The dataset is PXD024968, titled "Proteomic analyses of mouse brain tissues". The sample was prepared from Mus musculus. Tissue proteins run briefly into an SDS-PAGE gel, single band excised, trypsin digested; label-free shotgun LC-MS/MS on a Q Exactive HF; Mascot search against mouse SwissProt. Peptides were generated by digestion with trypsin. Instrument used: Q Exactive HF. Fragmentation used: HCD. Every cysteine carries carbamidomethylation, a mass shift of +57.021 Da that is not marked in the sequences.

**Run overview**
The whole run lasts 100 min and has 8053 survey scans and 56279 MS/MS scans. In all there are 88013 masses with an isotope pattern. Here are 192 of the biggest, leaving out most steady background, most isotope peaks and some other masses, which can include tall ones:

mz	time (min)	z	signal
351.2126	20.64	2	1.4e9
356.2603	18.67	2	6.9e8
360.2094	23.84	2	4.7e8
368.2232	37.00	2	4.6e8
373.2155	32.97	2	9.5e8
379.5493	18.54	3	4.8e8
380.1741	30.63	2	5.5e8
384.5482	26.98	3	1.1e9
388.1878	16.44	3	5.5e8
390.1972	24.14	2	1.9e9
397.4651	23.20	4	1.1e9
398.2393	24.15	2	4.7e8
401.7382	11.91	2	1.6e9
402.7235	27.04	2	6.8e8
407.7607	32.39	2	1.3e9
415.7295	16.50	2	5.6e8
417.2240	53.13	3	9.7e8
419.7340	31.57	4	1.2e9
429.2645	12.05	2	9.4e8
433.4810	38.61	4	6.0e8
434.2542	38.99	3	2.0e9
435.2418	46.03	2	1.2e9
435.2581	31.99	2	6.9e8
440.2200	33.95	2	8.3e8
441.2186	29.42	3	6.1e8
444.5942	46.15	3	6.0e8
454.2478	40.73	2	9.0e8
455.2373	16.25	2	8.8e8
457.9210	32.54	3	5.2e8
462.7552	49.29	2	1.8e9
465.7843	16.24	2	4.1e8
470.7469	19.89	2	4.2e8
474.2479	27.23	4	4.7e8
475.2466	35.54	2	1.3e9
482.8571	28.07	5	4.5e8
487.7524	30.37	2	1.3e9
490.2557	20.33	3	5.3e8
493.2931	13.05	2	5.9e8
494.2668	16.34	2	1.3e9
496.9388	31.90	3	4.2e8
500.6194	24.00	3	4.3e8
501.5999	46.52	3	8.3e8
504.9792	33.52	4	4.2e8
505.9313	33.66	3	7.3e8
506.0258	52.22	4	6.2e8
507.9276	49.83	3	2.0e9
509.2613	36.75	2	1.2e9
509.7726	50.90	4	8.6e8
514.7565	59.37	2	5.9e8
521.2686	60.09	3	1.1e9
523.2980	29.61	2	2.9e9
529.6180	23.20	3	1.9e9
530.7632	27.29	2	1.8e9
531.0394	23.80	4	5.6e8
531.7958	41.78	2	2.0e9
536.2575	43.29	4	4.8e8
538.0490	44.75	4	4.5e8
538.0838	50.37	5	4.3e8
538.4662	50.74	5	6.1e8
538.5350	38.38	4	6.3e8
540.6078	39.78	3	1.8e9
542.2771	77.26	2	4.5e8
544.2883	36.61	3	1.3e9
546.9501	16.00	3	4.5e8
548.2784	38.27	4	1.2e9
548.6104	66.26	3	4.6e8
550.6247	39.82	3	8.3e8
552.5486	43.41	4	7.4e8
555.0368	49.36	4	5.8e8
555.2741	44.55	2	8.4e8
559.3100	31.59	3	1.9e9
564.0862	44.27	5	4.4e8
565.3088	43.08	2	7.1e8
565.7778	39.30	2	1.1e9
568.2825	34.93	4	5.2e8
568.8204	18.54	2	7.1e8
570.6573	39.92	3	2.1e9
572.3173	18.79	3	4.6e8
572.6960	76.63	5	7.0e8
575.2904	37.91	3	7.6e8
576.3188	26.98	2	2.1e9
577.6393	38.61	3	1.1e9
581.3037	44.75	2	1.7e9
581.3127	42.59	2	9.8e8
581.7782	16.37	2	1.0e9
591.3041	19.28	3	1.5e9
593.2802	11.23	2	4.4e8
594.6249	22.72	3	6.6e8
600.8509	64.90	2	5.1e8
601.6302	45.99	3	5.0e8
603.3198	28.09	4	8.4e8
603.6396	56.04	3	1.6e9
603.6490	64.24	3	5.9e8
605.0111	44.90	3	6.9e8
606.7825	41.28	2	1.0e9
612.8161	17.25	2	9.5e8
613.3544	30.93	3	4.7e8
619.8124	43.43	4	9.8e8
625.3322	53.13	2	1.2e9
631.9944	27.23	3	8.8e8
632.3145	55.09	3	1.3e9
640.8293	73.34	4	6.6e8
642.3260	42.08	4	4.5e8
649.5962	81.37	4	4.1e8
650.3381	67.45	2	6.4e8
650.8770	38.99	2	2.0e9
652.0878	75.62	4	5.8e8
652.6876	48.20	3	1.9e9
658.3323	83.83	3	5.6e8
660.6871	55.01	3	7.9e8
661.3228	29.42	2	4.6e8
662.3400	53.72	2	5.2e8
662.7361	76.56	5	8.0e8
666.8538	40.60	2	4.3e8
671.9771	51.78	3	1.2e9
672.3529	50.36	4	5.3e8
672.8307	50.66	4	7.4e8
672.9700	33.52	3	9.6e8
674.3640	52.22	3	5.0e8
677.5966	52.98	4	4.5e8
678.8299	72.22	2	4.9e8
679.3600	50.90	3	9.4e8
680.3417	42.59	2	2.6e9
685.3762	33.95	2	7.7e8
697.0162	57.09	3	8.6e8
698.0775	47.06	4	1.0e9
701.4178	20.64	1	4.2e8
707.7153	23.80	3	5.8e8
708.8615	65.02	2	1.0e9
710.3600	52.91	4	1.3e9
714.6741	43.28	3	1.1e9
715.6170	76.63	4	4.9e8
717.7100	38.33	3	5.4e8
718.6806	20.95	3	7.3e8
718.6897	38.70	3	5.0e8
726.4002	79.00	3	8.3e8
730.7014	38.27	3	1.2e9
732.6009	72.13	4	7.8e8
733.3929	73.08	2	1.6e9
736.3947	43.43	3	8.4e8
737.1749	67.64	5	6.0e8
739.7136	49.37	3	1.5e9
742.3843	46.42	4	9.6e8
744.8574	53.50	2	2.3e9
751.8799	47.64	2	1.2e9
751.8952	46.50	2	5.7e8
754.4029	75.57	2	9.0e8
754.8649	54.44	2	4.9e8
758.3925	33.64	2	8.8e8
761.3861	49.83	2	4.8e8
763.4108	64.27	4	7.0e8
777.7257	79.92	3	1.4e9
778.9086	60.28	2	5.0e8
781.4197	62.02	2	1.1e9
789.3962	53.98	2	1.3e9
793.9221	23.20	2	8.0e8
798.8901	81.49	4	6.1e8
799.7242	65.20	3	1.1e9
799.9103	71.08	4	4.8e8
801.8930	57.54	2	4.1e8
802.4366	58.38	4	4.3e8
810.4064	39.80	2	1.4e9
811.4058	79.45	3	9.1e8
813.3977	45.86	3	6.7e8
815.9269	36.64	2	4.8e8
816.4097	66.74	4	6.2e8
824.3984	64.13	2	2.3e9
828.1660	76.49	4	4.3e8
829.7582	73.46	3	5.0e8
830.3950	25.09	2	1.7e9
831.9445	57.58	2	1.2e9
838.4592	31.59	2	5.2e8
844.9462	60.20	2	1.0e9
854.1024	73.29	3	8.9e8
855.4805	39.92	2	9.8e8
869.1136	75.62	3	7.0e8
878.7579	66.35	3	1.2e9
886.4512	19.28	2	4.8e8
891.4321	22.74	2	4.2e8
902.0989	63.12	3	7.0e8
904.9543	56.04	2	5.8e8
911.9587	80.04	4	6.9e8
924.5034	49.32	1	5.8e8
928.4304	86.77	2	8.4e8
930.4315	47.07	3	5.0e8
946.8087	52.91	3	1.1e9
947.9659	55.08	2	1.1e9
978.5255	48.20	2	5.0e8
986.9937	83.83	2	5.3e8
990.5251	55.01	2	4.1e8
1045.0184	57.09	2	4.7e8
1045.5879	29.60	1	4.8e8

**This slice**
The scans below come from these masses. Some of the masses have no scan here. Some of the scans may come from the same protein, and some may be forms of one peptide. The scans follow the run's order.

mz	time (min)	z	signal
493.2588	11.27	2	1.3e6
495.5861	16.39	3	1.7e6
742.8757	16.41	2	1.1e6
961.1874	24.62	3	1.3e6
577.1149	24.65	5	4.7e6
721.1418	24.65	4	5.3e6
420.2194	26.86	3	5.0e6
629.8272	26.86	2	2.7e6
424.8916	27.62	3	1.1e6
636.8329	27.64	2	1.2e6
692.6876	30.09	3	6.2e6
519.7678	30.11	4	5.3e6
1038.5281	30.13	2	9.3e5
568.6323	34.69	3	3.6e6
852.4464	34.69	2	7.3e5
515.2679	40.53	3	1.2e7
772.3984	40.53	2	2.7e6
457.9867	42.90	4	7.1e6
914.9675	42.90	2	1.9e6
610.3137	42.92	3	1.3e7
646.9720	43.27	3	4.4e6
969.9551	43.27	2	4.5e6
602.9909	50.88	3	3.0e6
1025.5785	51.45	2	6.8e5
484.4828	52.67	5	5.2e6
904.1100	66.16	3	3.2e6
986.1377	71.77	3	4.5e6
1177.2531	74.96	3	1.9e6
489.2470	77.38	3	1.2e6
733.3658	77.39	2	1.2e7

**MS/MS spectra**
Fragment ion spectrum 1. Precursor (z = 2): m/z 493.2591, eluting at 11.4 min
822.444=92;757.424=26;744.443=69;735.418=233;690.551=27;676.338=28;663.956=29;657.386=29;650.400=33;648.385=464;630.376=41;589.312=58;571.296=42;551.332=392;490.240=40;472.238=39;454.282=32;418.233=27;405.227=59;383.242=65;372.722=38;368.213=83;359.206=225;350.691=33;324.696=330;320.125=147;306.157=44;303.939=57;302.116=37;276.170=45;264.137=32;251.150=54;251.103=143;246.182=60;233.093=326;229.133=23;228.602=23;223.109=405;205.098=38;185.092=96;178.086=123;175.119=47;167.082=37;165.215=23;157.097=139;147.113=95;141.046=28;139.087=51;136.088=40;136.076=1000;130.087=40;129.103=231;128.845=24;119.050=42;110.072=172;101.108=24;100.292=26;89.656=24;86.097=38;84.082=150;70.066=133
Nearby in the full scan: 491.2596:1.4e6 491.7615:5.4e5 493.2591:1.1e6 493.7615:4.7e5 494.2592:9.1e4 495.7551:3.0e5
Peak annotations: 147.113 y1 +K, 246.182 y2 +V, 383.242 y3 +H, 454.282 y4 +A, 551.332 y5 +P, 276.170 y5^2, 648.385 y6 +P, 324.696 y6^2, 735.418 y7 +S, 368.213 y7^2, 822.444 y8 +S, 251.103 b2 +YS, 129.103 y1-H2O, 130.087 y1-NH3, 359.206 y7-H2O^2, 233.093 b2-H2O, 320.125 b3-H2O, 223.109 a2, 157.097 internal SP-CO, 167.082 internal SP-H2O, 185.092 internal SP, 306.157 internal PAH, 405.227 internal PAHV, 70.066 imm(P), 84.082 imm(K-NH3), 101.108 imm(K), 110.072 imm(H), 136.076 imm(Y)
Match: YSSPPAHVK
Chance of being right: 99%
Alternative assignments: none
From: Titin (Ttn, A2ASS6)

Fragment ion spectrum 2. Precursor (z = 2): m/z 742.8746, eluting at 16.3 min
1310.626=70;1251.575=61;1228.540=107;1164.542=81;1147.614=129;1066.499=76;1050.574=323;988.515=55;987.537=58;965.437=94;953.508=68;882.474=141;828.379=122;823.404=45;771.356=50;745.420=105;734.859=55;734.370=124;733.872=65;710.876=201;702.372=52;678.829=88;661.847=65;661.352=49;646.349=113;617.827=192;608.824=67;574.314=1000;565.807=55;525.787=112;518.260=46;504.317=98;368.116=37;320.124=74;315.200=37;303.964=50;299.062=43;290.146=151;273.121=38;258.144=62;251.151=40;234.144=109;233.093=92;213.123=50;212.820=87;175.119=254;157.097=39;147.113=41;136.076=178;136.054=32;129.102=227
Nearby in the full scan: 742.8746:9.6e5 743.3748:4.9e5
Relative to scan 1, the neutral mass is about 499.23 Da heavier. Moved by the same mass: scan 1's y1 to 646.349 (y5 here), y2 to 745.420 (y6 here), y3 to 882.474 (y7 here), y4 to 953.508 (y8 here), y5 to 1050.574 (y9 here).
Peak annotations: 175.119 y1 +R, 290.146 y2 +D, 518.260 y4 +VE, 646.349 y5 +K, 745.420 y6 +V, 882.474 y7 +H, 953.508 y8 +A, 1050.574 y9 +P, 525.787 y9^2, 1147.614 y10 +P, 574.314 y10^2, 617.827 y11^2 +S, 661.352 y12^2 +S, 1310.626 b12, 273.121 y2-NH3, 565.807 y10-NH3^2, 608.824 y11-H2O^2, 233.093 b2-H2O, 320.124 b3-H2O, 733.872 precursor-H2O^2, 734.370 precursor-NH3^2, 136.076 imm(Y)
Match: YSSPPAHVKVEDR
Chance of being right: 99%
Alternative assignments: none
From: Titin (Ttn, A2ASS6)
Likely interfering peptide: SAVYTHGSTAYSSR [z=2] - 258.144 b3, 771.356 y7, 828.379 y8, 965.437 y9

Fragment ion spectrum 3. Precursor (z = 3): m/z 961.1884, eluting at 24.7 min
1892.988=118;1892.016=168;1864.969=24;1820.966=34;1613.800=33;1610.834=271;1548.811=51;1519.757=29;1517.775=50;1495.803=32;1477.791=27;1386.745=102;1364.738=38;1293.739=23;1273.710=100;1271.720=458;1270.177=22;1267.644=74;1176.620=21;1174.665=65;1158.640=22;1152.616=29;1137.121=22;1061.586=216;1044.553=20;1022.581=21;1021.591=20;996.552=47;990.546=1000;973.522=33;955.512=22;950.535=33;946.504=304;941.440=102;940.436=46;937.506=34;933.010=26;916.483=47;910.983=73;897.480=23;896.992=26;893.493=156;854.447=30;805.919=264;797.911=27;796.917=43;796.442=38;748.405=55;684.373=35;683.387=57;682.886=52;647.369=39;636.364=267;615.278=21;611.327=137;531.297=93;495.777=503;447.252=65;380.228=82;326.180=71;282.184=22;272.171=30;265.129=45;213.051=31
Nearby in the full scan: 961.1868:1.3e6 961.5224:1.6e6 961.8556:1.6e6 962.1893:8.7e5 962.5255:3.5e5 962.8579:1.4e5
Peak annotations: 272.171 y2 +PR, 611.327 y5 +PQN, 796.442 y7 +GK, 893.493 y8 +P, 447.252 y8^2, 990.546 y9 +P, 495.777 y9^2, 1061.586 y10 +A, 531.297 y10^2, 1174.665 y11 +I, 1271.720 y12 +P, 636.364 y12^2, 1386.745 y13 +D, 1517.775 y14 +M, 684.373 b7, 996.552 b10 +PSK, 1293.739 b13 +PTV, 647.369 b13^2, 682.886 b14^2 +A, 1495.803 b15 +M, 748.405 b15^2, 1610.834 b16 +D, 805.919 b16^2, 854.447 b17^2 +P, 1820.966 b18 +I, 910.983 b18^2, 1892.016 b19 +A, 946.504 b19^2, 973.522 y9-NH3, 1044.553 y10-NH3, 326.180 b4-H2O, 1477.791 b15-H2O, 796.917 b16-H2O^2, 937.506 b19-H2O^2, 955.512 precursor-NH3^3, 282.184 internal PIA, 380.228 internal PPGK, 615.278 internal PTVAMD, 683.387 b14^2 M+1
Match: GTGKPSRPSKPTVAMDPIAPPGKPQNPR
Chance of being right: 90%
Alternative assignments: none
From: Titin (Ttn, A2ASS6)

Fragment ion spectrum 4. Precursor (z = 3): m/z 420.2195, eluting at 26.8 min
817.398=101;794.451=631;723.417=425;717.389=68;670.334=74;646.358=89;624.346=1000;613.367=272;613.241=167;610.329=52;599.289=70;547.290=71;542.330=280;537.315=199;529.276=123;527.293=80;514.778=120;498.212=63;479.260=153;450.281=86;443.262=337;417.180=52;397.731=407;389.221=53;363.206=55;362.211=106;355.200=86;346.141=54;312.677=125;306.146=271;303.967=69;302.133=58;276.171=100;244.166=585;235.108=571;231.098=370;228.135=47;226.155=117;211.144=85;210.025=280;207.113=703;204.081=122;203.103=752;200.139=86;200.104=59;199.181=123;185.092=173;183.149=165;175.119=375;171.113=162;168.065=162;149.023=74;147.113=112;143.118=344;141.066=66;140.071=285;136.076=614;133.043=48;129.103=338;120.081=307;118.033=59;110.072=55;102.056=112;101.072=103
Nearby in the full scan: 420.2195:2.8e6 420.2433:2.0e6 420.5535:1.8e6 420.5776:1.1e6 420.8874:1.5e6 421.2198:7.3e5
Peak annotations: 175.119 y1 +R, 450.281 y3 +FK, 537.315 y4 +S, 624.346 y5 +S, 312.677 y5^2, 723.417 y6 +V, 362.211 y6^2, 794.451 y7 +A, 397.731 y7^2, 479.260 y8^2 +Y, 514.778 y9^2 +A, 231.098 b2 +TE, 302.133 b3 +A, 203.103 a2, 143.118 internal AV-CO, 171.113 internal AV, 207.113 internal AY-CO, 235.108 internal AY, 306.146 internal AYA, 102.056 imm(E), 120.081 imm(F), 136.076 imm(Y)
Match: TEAYAVSSFKR
Chance of being right: 99%
Alternative assignments: none
From: Titin (Ttn, A2ASS6)
Likely interfering peptide: FKSPSVAVAQPK [z=3] - 147.113 y1, 244.166 y2, 276.171 b2, 363.206 b3, 443.262 y4, 542.330 y5, 547.290 b5, 613.367 y6, 646.358 b6, 717.389 b7

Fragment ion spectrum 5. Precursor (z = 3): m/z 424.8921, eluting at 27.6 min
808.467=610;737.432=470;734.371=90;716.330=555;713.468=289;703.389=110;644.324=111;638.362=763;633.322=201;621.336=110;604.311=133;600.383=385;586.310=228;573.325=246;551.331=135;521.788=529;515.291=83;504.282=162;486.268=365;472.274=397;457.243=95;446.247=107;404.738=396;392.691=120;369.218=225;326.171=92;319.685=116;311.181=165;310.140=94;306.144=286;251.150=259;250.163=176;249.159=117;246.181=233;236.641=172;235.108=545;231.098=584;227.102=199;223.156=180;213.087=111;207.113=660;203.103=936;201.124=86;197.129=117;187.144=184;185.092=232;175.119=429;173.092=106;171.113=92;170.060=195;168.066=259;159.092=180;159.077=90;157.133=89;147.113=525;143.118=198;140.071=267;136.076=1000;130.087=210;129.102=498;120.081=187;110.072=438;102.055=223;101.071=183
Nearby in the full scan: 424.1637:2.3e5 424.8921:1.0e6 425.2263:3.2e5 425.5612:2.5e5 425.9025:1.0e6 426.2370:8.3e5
Compared with scan 4, the neutral mass is about 14.02 Da heavier. Shared peaks include that scan's b2 and y1. Shifted by that mass, divided by the ion's charge: scan 4's y4 to 551.331, y5 to 638.362, y5^2 to 319.685, y6 to 737.432, y6^2 to 369.218.
Peak annotations: 175.119 y1 +R, 551.331 y4 +SFK[+14.0157], 638.362 y5 +S, 319.685 y5^2, 737.432 y6 +V, 369.218 y6^2, 808.467 y7 +A, 404.738 y7^2, 486.268 y8^2 +Y, 521.788 y9^2 +A, 586.310 y10^2 +E, 231.098 b2 +TE, 621.336 y5-NH3, 213.087 b2-H2O, 203.103 a2, 143.118 internal AV-CO, 171.113 internal AV, 207.113 internal AY-CO, 235.108 internal AY, 306.144 internal AYA, 102.055 imm(E), 120.081 imm(F), 136.076 imm(Y)
Match: TEAYAVSSFK[+14.0157]R
Chance of being right: 85%
Alternative assignments: anything else [15%]
From: Titin (Ttn, A2ASS6)

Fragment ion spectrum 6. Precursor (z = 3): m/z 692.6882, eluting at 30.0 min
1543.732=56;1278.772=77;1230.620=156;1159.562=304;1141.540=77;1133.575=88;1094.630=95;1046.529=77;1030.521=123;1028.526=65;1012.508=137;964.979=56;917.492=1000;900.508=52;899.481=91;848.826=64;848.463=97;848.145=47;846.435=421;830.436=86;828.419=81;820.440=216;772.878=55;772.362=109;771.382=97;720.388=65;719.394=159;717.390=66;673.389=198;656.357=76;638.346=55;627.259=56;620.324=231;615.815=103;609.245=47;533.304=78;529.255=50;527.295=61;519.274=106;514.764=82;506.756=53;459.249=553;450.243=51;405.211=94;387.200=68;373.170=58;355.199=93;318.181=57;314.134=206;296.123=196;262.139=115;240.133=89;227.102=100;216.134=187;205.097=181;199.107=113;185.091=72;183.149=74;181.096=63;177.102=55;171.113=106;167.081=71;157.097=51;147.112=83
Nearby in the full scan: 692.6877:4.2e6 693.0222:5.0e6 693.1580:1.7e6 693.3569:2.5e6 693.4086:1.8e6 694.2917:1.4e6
Peak annotations: 147.112 y1 +K, 262.139 y2 +D, 519.274 y4 +KE, 620.324 y5 +T, 719.394 y6 +V, 820.440 y7 +T, 917.492 y8 +P, 459.249 y8^2, 1046.529 y9 +E, 1133.575 y10 +S, 1230.620 y11 +P, 615.815 y11^2, 1543.732 y14 +PSE, 964.979 y18^2, 205.097 b2 +FG, 318.181 b3 +L, 405.211 b4 +S, 533.304 b5 +K, 717.390 b7 +PS, 846.435 b8 +E, 1030.521 b10 +PS, 1159.562 b11 +E, 373.170 y3-H2O, 899.481 y8-H2O, 450.243 y8-H2O^2, 1028.526 y9-H2O, 514.764 y9-H2O^2, 387.200 b4-H2O, 828.419 b8-H2O, 1012.508 b10-H2O, 506.756 b10-H2O^2, 1141.540 b11-H2O, 177.102 a2, 157.097 internal PS-CO, 167.081 internal PS-H2O, 171.113 internal GL, 181.096 internal PT-H2O, 185.091 internal PS, 199.107 internal PT, 216.134 internal SK, 227.102 internal EP, 296.123 internal PSE-H2O, 314.134 internal PSE, 627.259 internal PSEPSE, 656.357 internal PTVTKE
Match: FGLSKPSEPSEPTVTKEDK
Chance of being right: 99%
Alternative assignments: none
From: Titin (Ttn, A2ASS6)

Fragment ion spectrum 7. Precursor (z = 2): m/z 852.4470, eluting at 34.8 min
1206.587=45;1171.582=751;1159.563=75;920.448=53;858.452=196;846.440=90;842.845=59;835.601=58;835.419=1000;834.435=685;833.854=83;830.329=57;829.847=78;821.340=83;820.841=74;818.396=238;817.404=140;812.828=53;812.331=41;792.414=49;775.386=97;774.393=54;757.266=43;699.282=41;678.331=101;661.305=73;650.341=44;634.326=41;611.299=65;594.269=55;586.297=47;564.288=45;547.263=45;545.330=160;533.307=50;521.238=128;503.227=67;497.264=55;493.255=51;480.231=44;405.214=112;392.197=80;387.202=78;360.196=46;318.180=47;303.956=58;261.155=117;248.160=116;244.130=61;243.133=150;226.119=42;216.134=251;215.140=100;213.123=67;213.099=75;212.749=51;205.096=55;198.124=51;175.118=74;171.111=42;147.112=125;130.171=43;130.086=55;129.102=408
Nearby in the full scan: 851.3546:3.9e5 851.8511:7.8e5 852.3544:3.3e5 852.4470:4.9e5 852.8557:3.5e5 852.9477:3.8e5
Compared with scan 6, the neutral mass is about 372.16 Da lighter. The peaks in common include scan 6's b2, b3, b4, b5, b8, b11 and y1. Shifted by that mass: scan 6's y5 to 248.160 (y2 here), y8 to 545.330 (y5 here), y11 to 858.452 (y8 here), y14 to 1171.582 (y11 here).
Peak annotations: 147.112 y1 +K, 248.160 y2 +T, 545.330 y5 +PTV, 858.452 y8 +PSE, 1171.582 y11 +PSE, 586.297 y11^2, 650.341 y12^2 +K, 205.096 b2 +FG, 318.180 b3 +L, 405.214 b4 +S, 533.307 b5 +K, 846.440 b8 +PSE, 1159.563 b11 +PSE, 129.102 y1-H2O, 130.086 y1-NH3, 387.202 b4-H2O, 611.299 internal PSEPTV
Match: FGLSKPSEPSEPTVTK
Chance of being right: 99%
Alternative assignments: none
From: Titin (Ttn, A2ASS6)

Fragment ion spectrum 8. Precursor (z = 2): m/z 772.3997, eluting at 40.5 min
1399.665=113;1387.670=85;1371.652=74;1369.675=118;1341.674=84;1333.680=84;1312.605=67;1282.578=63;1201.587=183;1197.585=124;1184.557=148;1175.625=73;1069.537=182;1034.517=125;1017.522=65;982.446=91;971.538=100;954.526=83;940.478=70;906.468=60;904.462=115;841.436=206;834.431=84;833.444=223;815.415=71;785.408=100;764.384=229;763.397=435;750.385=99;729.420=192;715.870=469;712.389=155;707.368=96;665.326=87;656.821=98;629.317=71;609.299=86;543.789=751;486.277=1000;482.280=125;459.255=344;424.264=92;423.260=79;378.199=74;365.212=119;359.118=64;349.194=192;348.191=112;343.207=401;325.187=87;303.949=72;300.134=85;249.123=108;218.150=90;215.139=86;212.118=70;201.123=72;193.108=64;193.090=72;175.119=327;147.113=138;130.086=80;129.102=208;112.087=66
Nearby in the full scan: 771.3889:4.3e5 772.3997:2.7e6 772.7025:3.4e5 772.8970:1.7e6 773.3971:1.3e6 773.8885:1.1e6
Peak annotations: 175.119 y1 +R, 343.207 y3 +PA, 729.420 y6 +MVR, 365.212 y6^2, 971.538 y8 +LE, 486.277 y8^2, 543.789 y9^2 +D, 665.326 y11^2 +QD, 215.139 b2 +LT, 1201.587 b10, 1369.675 b12 +PA, 482.280 y4-NH3, 712.389 y6-NH3, 841.436 y7-NH3, 954.526 y8-NH3, 1069.537 y9-NH3, 656.821 y11-NH3^2, 325.187 b3-H2O, 1184.557 b10-NH3, 1341.674 a12, 763.397 precursor-H2O^2, 359.118 internal QDD, 424.264 internal VRPA, 112.087 imm(R-NH3)
Match: LTQDDLEMVRPAR
Chance of being right: 99%
Alternative assignments: none
From: Titin (Ttn, A2ASS6)

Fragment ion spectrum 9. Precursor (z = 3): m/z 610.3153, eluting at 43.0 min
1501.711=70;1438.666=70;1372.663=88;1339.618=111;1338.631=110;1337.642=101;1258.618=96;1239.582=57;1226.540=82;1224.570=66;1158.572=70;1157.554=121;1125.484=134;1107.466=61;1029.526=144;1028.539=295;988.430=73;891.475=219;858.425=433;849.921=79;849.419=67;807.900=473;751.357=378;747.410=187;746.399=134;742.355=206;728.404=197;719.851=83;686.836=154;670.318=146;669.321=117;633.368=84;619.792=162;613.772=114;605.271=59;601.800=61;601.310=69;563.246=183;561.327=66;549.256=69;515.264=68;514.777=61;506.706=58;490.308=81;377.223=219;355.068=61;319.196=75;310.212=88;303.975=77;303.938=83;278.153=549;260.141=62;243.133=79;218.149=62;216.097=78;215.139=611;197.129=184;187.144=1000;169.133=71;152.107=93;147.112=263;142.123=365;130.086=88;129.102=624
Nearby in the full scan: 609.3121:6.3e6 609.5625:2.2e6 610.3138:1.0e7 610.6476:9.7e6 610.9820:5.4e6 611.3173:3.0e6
Peak annotations: 147.112 y1 +K, 278.153 y2 +M, 377.223 y3 +V, 490.308 y4 +L, 728.404 y6 +TH, 891.475 y7 +Y, 1028.539 y8 +H, 1258.618 y10 +TE, 1372.663 y11 +N, 686.836 y11^2, 1501.711 y12 +E, 751.357 y12^2, 807.900 y13^2 +I, 858.425 y14^2 +T, 215.139 b2 +IT, 1339.618 b11, 670.318 b11^2, 129.102 y1-H2O, 130.086 y1-NH3, 260.141 y2-H2O, 742.355 y12-H2O^2, 849.419 y14-H2O^2, 197.129 b2-H2O, 310.212 b3-H2O, 187.144 a2, 216.097 internal NT, 243.133 internal IE, 515.264 internal YTHL, 849.921 y14-H2O^2 M+1
Match: ITIENTEHYTHLVMK
Chance of being right: 99%
Alternative assignments: none
From: Titin (Ttn, A2ASS6)

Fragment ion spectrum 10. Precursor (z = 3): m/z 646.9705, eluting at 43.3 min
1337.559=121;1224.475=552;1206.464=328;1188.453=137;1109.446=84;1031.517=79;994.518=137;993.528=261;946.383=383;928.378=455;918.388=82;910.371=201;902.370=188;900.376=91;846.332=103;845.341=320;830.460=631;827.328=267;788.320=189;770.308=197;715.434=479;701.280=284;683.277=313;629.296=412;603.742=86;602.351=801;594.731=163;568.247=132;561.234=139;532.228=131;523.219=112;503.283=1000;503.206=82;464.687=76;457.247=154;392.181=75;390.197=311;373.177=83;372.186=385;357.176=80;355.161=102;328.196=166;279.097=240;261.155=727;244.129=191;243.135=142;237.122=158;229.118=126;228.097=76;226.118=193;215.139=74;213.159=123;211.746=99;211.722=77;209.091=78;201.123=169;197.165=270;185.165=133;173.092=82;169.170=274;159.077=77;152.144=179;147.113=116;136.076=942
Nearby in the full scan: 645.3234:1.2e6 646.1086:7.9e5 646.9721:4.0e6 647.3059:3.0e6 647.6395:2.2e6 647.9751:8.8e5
Peak annotations: 147.113 y1 +K, 261.155 y2 +N, 390.197 y3 +E, 503.283 y4 +L, 602.351 y5 +V, 715.434 y6 +L, 830.460 y7 +D, 993.528 y8 +Y, 701.280 b6, 788.320 b7 +S, 845.341 b8 +G, 946.383 b9 +T, 1109.446 b10 +Y, 1224.475 b11 +D, 1337.559 b12 +L, 244.129 y2-NH3, 372.186 y3-H2O, 243.135 y4-H2O^2, 228.097 b4-NH3^2, 568.247 b5-H2O, 683.277 b6-H2O, 770.308 b7-H2O, 827.328 b8-H2O, 928.378 b9-H2O, 464.687 b9-H2O^2, 1206.464 b11-H2O, 603.742 b11-H2O^2, 173.092 a2, 918.388 a9, 159.077 internal GT, 185.165 internal LV-CO, 201.123 internal DL-CO, 213.159 internal LV, 229.118 internal DL, 279.097 internal YD, 357.176 internal LEN, 392.181 internal YDL, 136.076 imm(Y)
Match: EADRNDSGTYDLVLENK
Chance of being right: 99%
Alternative assignments: none
From: Titin (Ttn, A2ASS6)

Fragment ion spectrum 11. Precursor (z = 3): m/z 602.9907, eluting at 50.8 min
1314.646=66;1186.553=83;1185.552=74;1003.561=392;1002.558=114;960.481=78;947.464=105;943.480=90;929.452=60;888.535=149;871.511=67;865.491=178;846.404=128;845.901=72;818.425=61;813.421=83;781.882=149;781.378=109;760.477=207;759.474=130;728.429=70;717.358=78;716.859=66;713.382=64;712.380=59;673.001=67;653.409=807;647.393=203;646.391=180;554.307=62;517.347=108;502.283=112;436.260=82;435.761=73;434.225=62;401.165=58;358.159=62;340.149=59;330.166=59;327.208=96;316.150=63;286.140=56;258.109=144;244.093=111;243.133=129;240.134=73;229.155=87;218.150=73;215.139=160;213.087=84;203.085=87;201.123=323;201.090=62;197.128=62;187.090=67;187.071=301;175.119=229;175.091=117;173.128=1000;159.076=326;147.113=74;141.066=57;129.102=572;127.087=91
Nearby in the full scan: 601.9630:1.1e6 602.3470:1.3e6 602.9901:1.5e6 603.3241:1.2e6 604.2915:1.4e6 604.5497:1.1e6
Peak annotations: 147.113 y1 +K, 653.409 y6, 327.208 y6^2, 865.491 y8 +PD, 201.123 b2 +TV, 330.166 b3 +E, 129.102 y1-H2O, 229.155 y2-NH3, 173.128 a2, 286.140 internal DVA, 340.149 internal ELD-H2O, 358.159 internal ELD, 401.165 internal DVAD
Match: TVELDVADVPDPPRGVK
Chance of being right: 90%
Alternative assignments: none
From: Titin (Ttn, A2ASS6)

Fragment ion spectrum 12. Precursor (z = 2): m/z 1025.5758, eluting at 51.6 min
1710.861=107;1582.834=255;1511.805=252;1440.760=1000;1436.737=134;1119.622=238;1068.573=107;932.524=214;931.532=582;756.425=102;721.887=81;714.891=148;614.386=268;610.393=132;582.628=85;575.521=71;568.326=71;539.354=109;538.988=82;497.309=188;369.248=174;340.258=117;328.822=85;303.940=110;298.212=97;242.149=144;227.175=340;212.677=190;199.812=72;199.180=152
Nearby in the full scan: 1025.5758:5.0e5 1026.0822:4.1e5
Peak annotations: 614.386 y5, 931.532 y8 +PGY, 1068.573 y9 +H, 1440.760 y12 +PQF, 1511.805 y13 +A, 1582.834 y14 +A, 227.175 b2 +LL, 340.258 b3 +L, 539.354 b5 +QA, 610.393 b6 +A, 1119.622 b10, 199.180 a2, 242.149 internal LQ
Match: LLLQAAPQFHPGYPLKEK
Chance of being right: 90%
Alternative assignments: none
From: Titin (Ttn, A2ASS6)

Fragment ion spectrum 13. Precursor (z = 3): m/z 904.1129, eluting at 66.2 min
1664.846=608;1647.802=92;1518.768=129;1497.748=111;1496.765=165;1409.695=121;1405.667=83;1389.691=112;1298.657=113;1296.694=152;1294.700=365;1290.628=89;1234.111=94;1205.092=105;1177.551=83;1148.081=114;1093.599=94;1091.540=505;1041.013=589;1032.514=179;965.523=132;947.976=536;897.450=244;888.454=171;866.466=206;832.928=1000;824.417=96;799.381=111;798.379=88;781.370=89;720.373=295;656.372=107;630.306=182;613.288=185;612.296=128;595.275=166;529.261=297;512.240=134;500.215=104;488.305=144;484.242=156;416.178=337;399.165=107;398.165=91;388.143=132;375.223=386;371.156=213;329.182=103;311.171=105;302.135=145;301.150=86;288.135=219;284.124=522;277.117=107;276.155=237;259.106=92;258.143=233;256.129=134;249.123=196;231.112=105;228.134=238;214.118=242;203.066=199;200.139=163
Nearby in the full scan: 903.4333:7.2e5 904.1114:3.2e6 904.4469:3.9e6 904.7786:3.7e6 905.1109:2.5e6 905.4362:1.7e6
Peak annotations: 276.155 y2 +EK, 375.223 y3 +V, 488.305 y4 +I, 866.466 y7 +TNY, 965.523 y8 +V, 1294.700 y12, 1496.765 y14 +SD, 1664.846 y16 +PA, 832.928 y16^2, 897.450 y17^2 +E, 947.976 y18^2 +T, 1041.013 y19^2 +W, 1091.540 y20^2 +T, 1148.081 y21^2 +L, 1205.092 y22^2 +N, 203.066 b2 +DS, 302.135 b3 +V, 416.178 b4 +N, 529.261 b5 +L, 630.306 b6 +T, 258.143 y2-H2O, 1647.802 y16-NH3, 824.417 y16-NH3^2, 888.454 y17-H2O^2, 1032.514 y19-NH3^2, 284.124 b3-H2O, 398.165 b4-H2O, 512.240 b5-NH3, 612.296 b6-H2O, 613.288 b6-NH3, 798.379 b7-H2O, 200.139 internal NL-CO, 214.118 internal VN, 228.134 internal NL, 256.129 internal PAS, 288.135 internal TW, 301.150 internal SVN, 311.171 internal NLT-H2O, 329.182 internal NLT, 371.156 internal PASD
Match: DSVNLTWTEPASDGGSKVTNYIVEK
Chance of being right: 99%
Alternative assignments: none
From: Titin (Ttn, A2ASS6)

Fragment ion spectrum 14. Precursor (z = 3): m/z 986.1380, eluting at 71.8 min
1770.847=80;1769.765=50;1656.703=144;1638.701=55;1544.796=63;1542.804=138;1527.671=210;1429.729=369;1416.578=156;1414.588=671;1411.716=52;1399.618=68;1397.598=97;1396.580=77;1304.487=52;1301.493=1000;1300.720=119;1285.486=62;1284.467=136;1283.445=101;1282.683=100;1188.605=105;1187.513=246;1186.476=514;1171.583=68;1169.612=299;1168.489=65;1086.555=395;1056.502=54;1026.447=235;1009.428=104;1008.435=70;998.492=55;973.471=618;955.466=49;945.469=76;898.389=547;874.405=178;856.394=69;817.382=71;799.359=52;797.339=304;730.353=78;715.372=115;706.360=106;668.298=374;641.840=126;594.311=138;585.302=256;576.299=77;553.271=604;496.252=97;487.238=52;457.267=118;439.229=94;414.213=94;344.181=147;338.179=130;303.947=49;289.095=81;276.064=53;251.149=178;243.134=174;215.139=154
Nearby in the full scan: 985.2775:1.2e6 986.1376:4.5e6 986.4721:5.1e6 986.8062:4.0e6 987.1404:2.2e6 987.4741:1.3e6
Peak annotations: 338.179 y2 +YR, 439.229 y3 +T, 496.252 y4 +G, 553.271 y5 +G, 668.298 y6 +D, 797.339 y7 +E, 898.389 y8 +T, 1026.447 y9 +Q, 1186.476 y10 +C, 1301.493 y11 +D, 1414.588 y12 +L, 1527.671 y13 +I, 1656.703 y14 +E, 251.149 b2 +IH, 414.213 b3 +Y, 730.353 b6 +TNT, 817.382 b7 +S, 874.405 b8 +G, 973.471 b9 +V, 487.238 b9^2, 1086.555 b10 +L, 594.311 b11^2 +T, 1429.729 b13 +LE, 715.372 b13^2, 1542.804 b14 +I, 1008.435 y9-H2O, 1009.428 y9-NH3, 1284.467 y11-NH3, 1396.580 y12-H2O, 1638.701 y14-H2O, 856.394 b8-H2O, 955.466 b9-H2O, 585.302 b11-H2O^2, 1282.683 b12-H2O, 641.840 b12-H2O^2, 1411.716 b13-H2O, 706.360 b13-H2O^2, 215.139 internal LT, 243.134 internal LE, 276.064 internal DC, 289.095 internal CQ, 344.181 internal TLE, 457.267 internal LTLE
Match: IHYTNTSGVLTLEILDCQTEDGGTYR
Chance of being right: 98%
Alternative assignments: none
From: Titin (Ttn, A2ASS6)

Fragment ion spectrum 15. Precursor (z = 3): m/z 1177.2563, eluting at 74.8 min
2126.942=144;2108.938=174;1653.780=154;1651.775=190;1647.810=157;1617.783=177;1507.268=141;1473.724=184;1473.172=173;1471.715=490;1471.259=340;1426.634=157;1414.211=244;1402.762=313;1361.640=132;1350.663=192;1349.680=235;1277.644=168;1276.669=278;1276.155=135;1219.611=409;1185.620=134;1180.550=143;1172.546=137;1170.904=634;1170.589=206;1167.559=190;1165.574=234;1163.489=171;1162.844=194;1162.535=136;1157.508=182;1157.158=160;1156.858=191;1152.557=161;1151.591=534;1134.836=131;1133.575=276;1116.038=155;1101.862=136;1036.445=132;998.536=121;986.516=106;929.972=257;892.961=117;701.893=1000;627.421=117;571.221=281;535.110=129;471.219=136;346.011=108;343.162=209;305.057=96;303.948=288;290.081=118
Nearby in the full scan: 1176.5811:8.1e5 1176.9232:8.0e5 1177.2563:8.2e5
Peak annotations: 1133.575 y9, 1402.762 y11 +IR, 701.893 y11^2, 929.972 y15^2, 986.516 y16^2 +I, 1219.611 y20^2, 1276.155 y21^2 +L, 1349.680 y22^2 +F, 1414.211 y23^2 +E, 1647.810 y13-NH3, 892.961 y14-NH3^2, 571.221 b5-NH3, 1651.775 b14-H2O, 2108.938 b18-NH3, 1617.783 b27-H2O^2, 1170.589 precursor-H2O^3, 1170.904 precursor-NH3^3
Match: QVCEALEFLHSQNIGHFDIRPENIIYQTR isolated at M+2
Chance of being right: 90%
Alternative assignments: none
From: Titin (Ttn, A2ASS6)

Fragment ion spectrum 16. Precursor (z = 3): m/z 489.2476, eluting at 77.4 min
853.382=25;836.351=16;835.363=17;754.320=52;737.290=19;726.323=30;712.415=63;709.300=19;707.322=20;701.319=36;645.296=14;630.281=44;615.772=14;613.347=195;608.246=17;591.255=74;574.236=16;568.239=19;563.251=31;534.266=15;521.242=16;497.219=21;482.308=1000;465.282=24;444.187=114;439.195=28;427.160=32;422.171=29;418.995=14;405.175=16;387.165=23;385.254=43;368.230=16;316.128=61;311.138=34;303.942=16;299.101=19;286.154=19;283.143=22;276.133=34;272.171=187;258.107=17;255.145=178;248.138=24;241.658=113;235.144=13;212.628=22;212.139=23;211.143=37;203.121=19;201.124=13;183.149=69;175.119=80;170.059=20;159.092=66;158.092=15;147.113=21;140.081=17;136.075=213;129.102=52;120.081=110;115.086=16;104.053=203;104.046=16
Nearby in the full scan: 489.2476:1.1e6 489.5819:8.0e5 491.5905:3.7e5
Peak annotations: 175.119 y1 +R, 272.171 y2 +P, 385.254 y3 +L, 482.308 y4 +P, 241.658 y4^2, 613.347 y5 +M, 712.415 y6 +V, 316.128 b2 +WE, 444.187 b3 +Q, 591.255 b4 +F, 754.320 b5 +Y, 853.382 b6 +V, 158.092 y1-NH3, 255.145 y2-NH3, 368.230 y3-NH3, 465.282 y4-NH3, 427.160 b3-NH3, 737.290 b5-NH3, 726.323 a5, 183.149 internal PL-CO, 211.143 internal PL, 248.138 internal QF-CO, 258.107 internal EQ, 276.133 internal QF, 283.143 internal FY-CO, 311.138 internal FY, 387.165 internal EQF-H2O, 405.175 internal EQF, 439.195 internal QFY, 568.239 internal EQFY, 104.053 imm(M), 120.081 imm(F), 136.075 imm(Y), 159.092 imm(W)
Match: WEQFYVMPLPR
Chance of being right: 99%
Alternative assignments: none
From: Titin (Ttn, A2ASS6)

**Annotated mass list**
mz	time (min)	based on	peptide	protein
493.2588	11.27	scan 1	YSSPPAHVK	Ttn
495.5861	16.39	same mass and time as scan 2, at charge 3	YSSPPAHVKVEDR	Ttn
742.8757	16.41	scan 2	YSSPPAHVKVEDR	Ttn
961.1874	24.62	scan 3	GTGKPSRPSKPTVAMDPIAPPGKPQNPR	Ttn
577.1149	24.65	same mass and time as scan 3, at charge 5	GTGKPSRPSKPTVAMDPIAPPGKPQNPR	Ttn
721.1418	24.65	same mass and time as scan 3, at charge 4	GTGKPSRPSKPTVAMDPIAPPGKPQNPR	Ttn
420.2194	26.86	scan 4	TEAYAVSSFKR	Ttn
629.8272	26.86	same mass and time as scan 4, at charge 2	TEAYAVSSFKR	Ttn
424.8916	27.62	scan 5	TEAYAVSSFK[+14.0157]R	Ttn
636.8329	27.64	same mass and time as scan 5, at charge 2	TEAYAVSSFK[+14.0157]R	Ttn
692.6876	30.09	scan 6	FGLSKPSEPSEPTVTKEDK	Ttn
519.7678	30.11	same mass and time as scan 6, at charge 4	FGLSKPSEPSEPTVTKEDK	Ttn
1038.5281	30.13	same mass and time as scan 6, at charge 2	FGLSKPSEPSEPTVTKEDK	Ttn
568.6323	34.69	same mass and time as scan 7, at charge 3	FGLSKPSEPSEPTVTK	Ttn
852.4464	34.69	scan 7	FGLSKPSEPSEPTVTK	Ttn
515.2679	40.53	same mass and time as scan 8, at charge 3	LTQDDLEMVRPAR	Ttn
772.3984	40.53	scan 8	LTQDDLEMVRPAR	Ttn
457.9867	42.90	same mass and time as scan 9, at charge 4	ITIENTEHYTHLVMK	Ttn
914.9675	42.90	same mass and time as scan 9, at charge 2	ITIENTEHYTHLVMK	Ttn
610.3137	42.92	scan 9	ITIENTEHYTHLVMK	Ttn
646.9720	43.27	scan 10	EADRNDSGTYDLVLENK	Ttn
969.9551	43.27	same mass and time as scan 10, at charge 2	EADRNDSGTYDLVLENK	Ttn
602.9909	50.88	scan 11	TVELDVADVPDPPRGVK	Ttn
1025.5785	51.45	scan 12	LLLQAAPQFHPGYPLKEK	Ttn
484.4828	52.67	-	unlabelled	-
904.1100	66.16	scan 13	DSVNLTWTEPASDGGSKVTNYIVEK	Ttn
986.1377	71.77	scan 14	IHYTNTSGVLTLEILDCQTEDGGTYR	Ttn
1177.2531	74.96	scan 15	QVCEALEFLHSQNIGHFDIRPENIIYQTR isolated at M+2	Ttn
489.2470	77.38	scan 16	WEQFYVMPLPR	Ttn
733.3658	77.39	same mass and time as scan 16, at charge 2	WEQFYVMPLPR	Ttn

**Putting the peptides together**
- Scans 1, 2, 3, 4, 5, 6, 7, 8, 9, 10, 11, 12, 13, 14, 15 and 16: 15 peptides of Titin (Ttn, A2ASS6). These scans cover residues 31802-31829, 31985-32001, 32409-32426, 32464-32478, 32902-32918, 32925-32949, 32989-33007, 33143-33171, 33820-33830, 33844-33856, 33931-33943, 34209-34234 and 34280-34290 of its 35213 residues.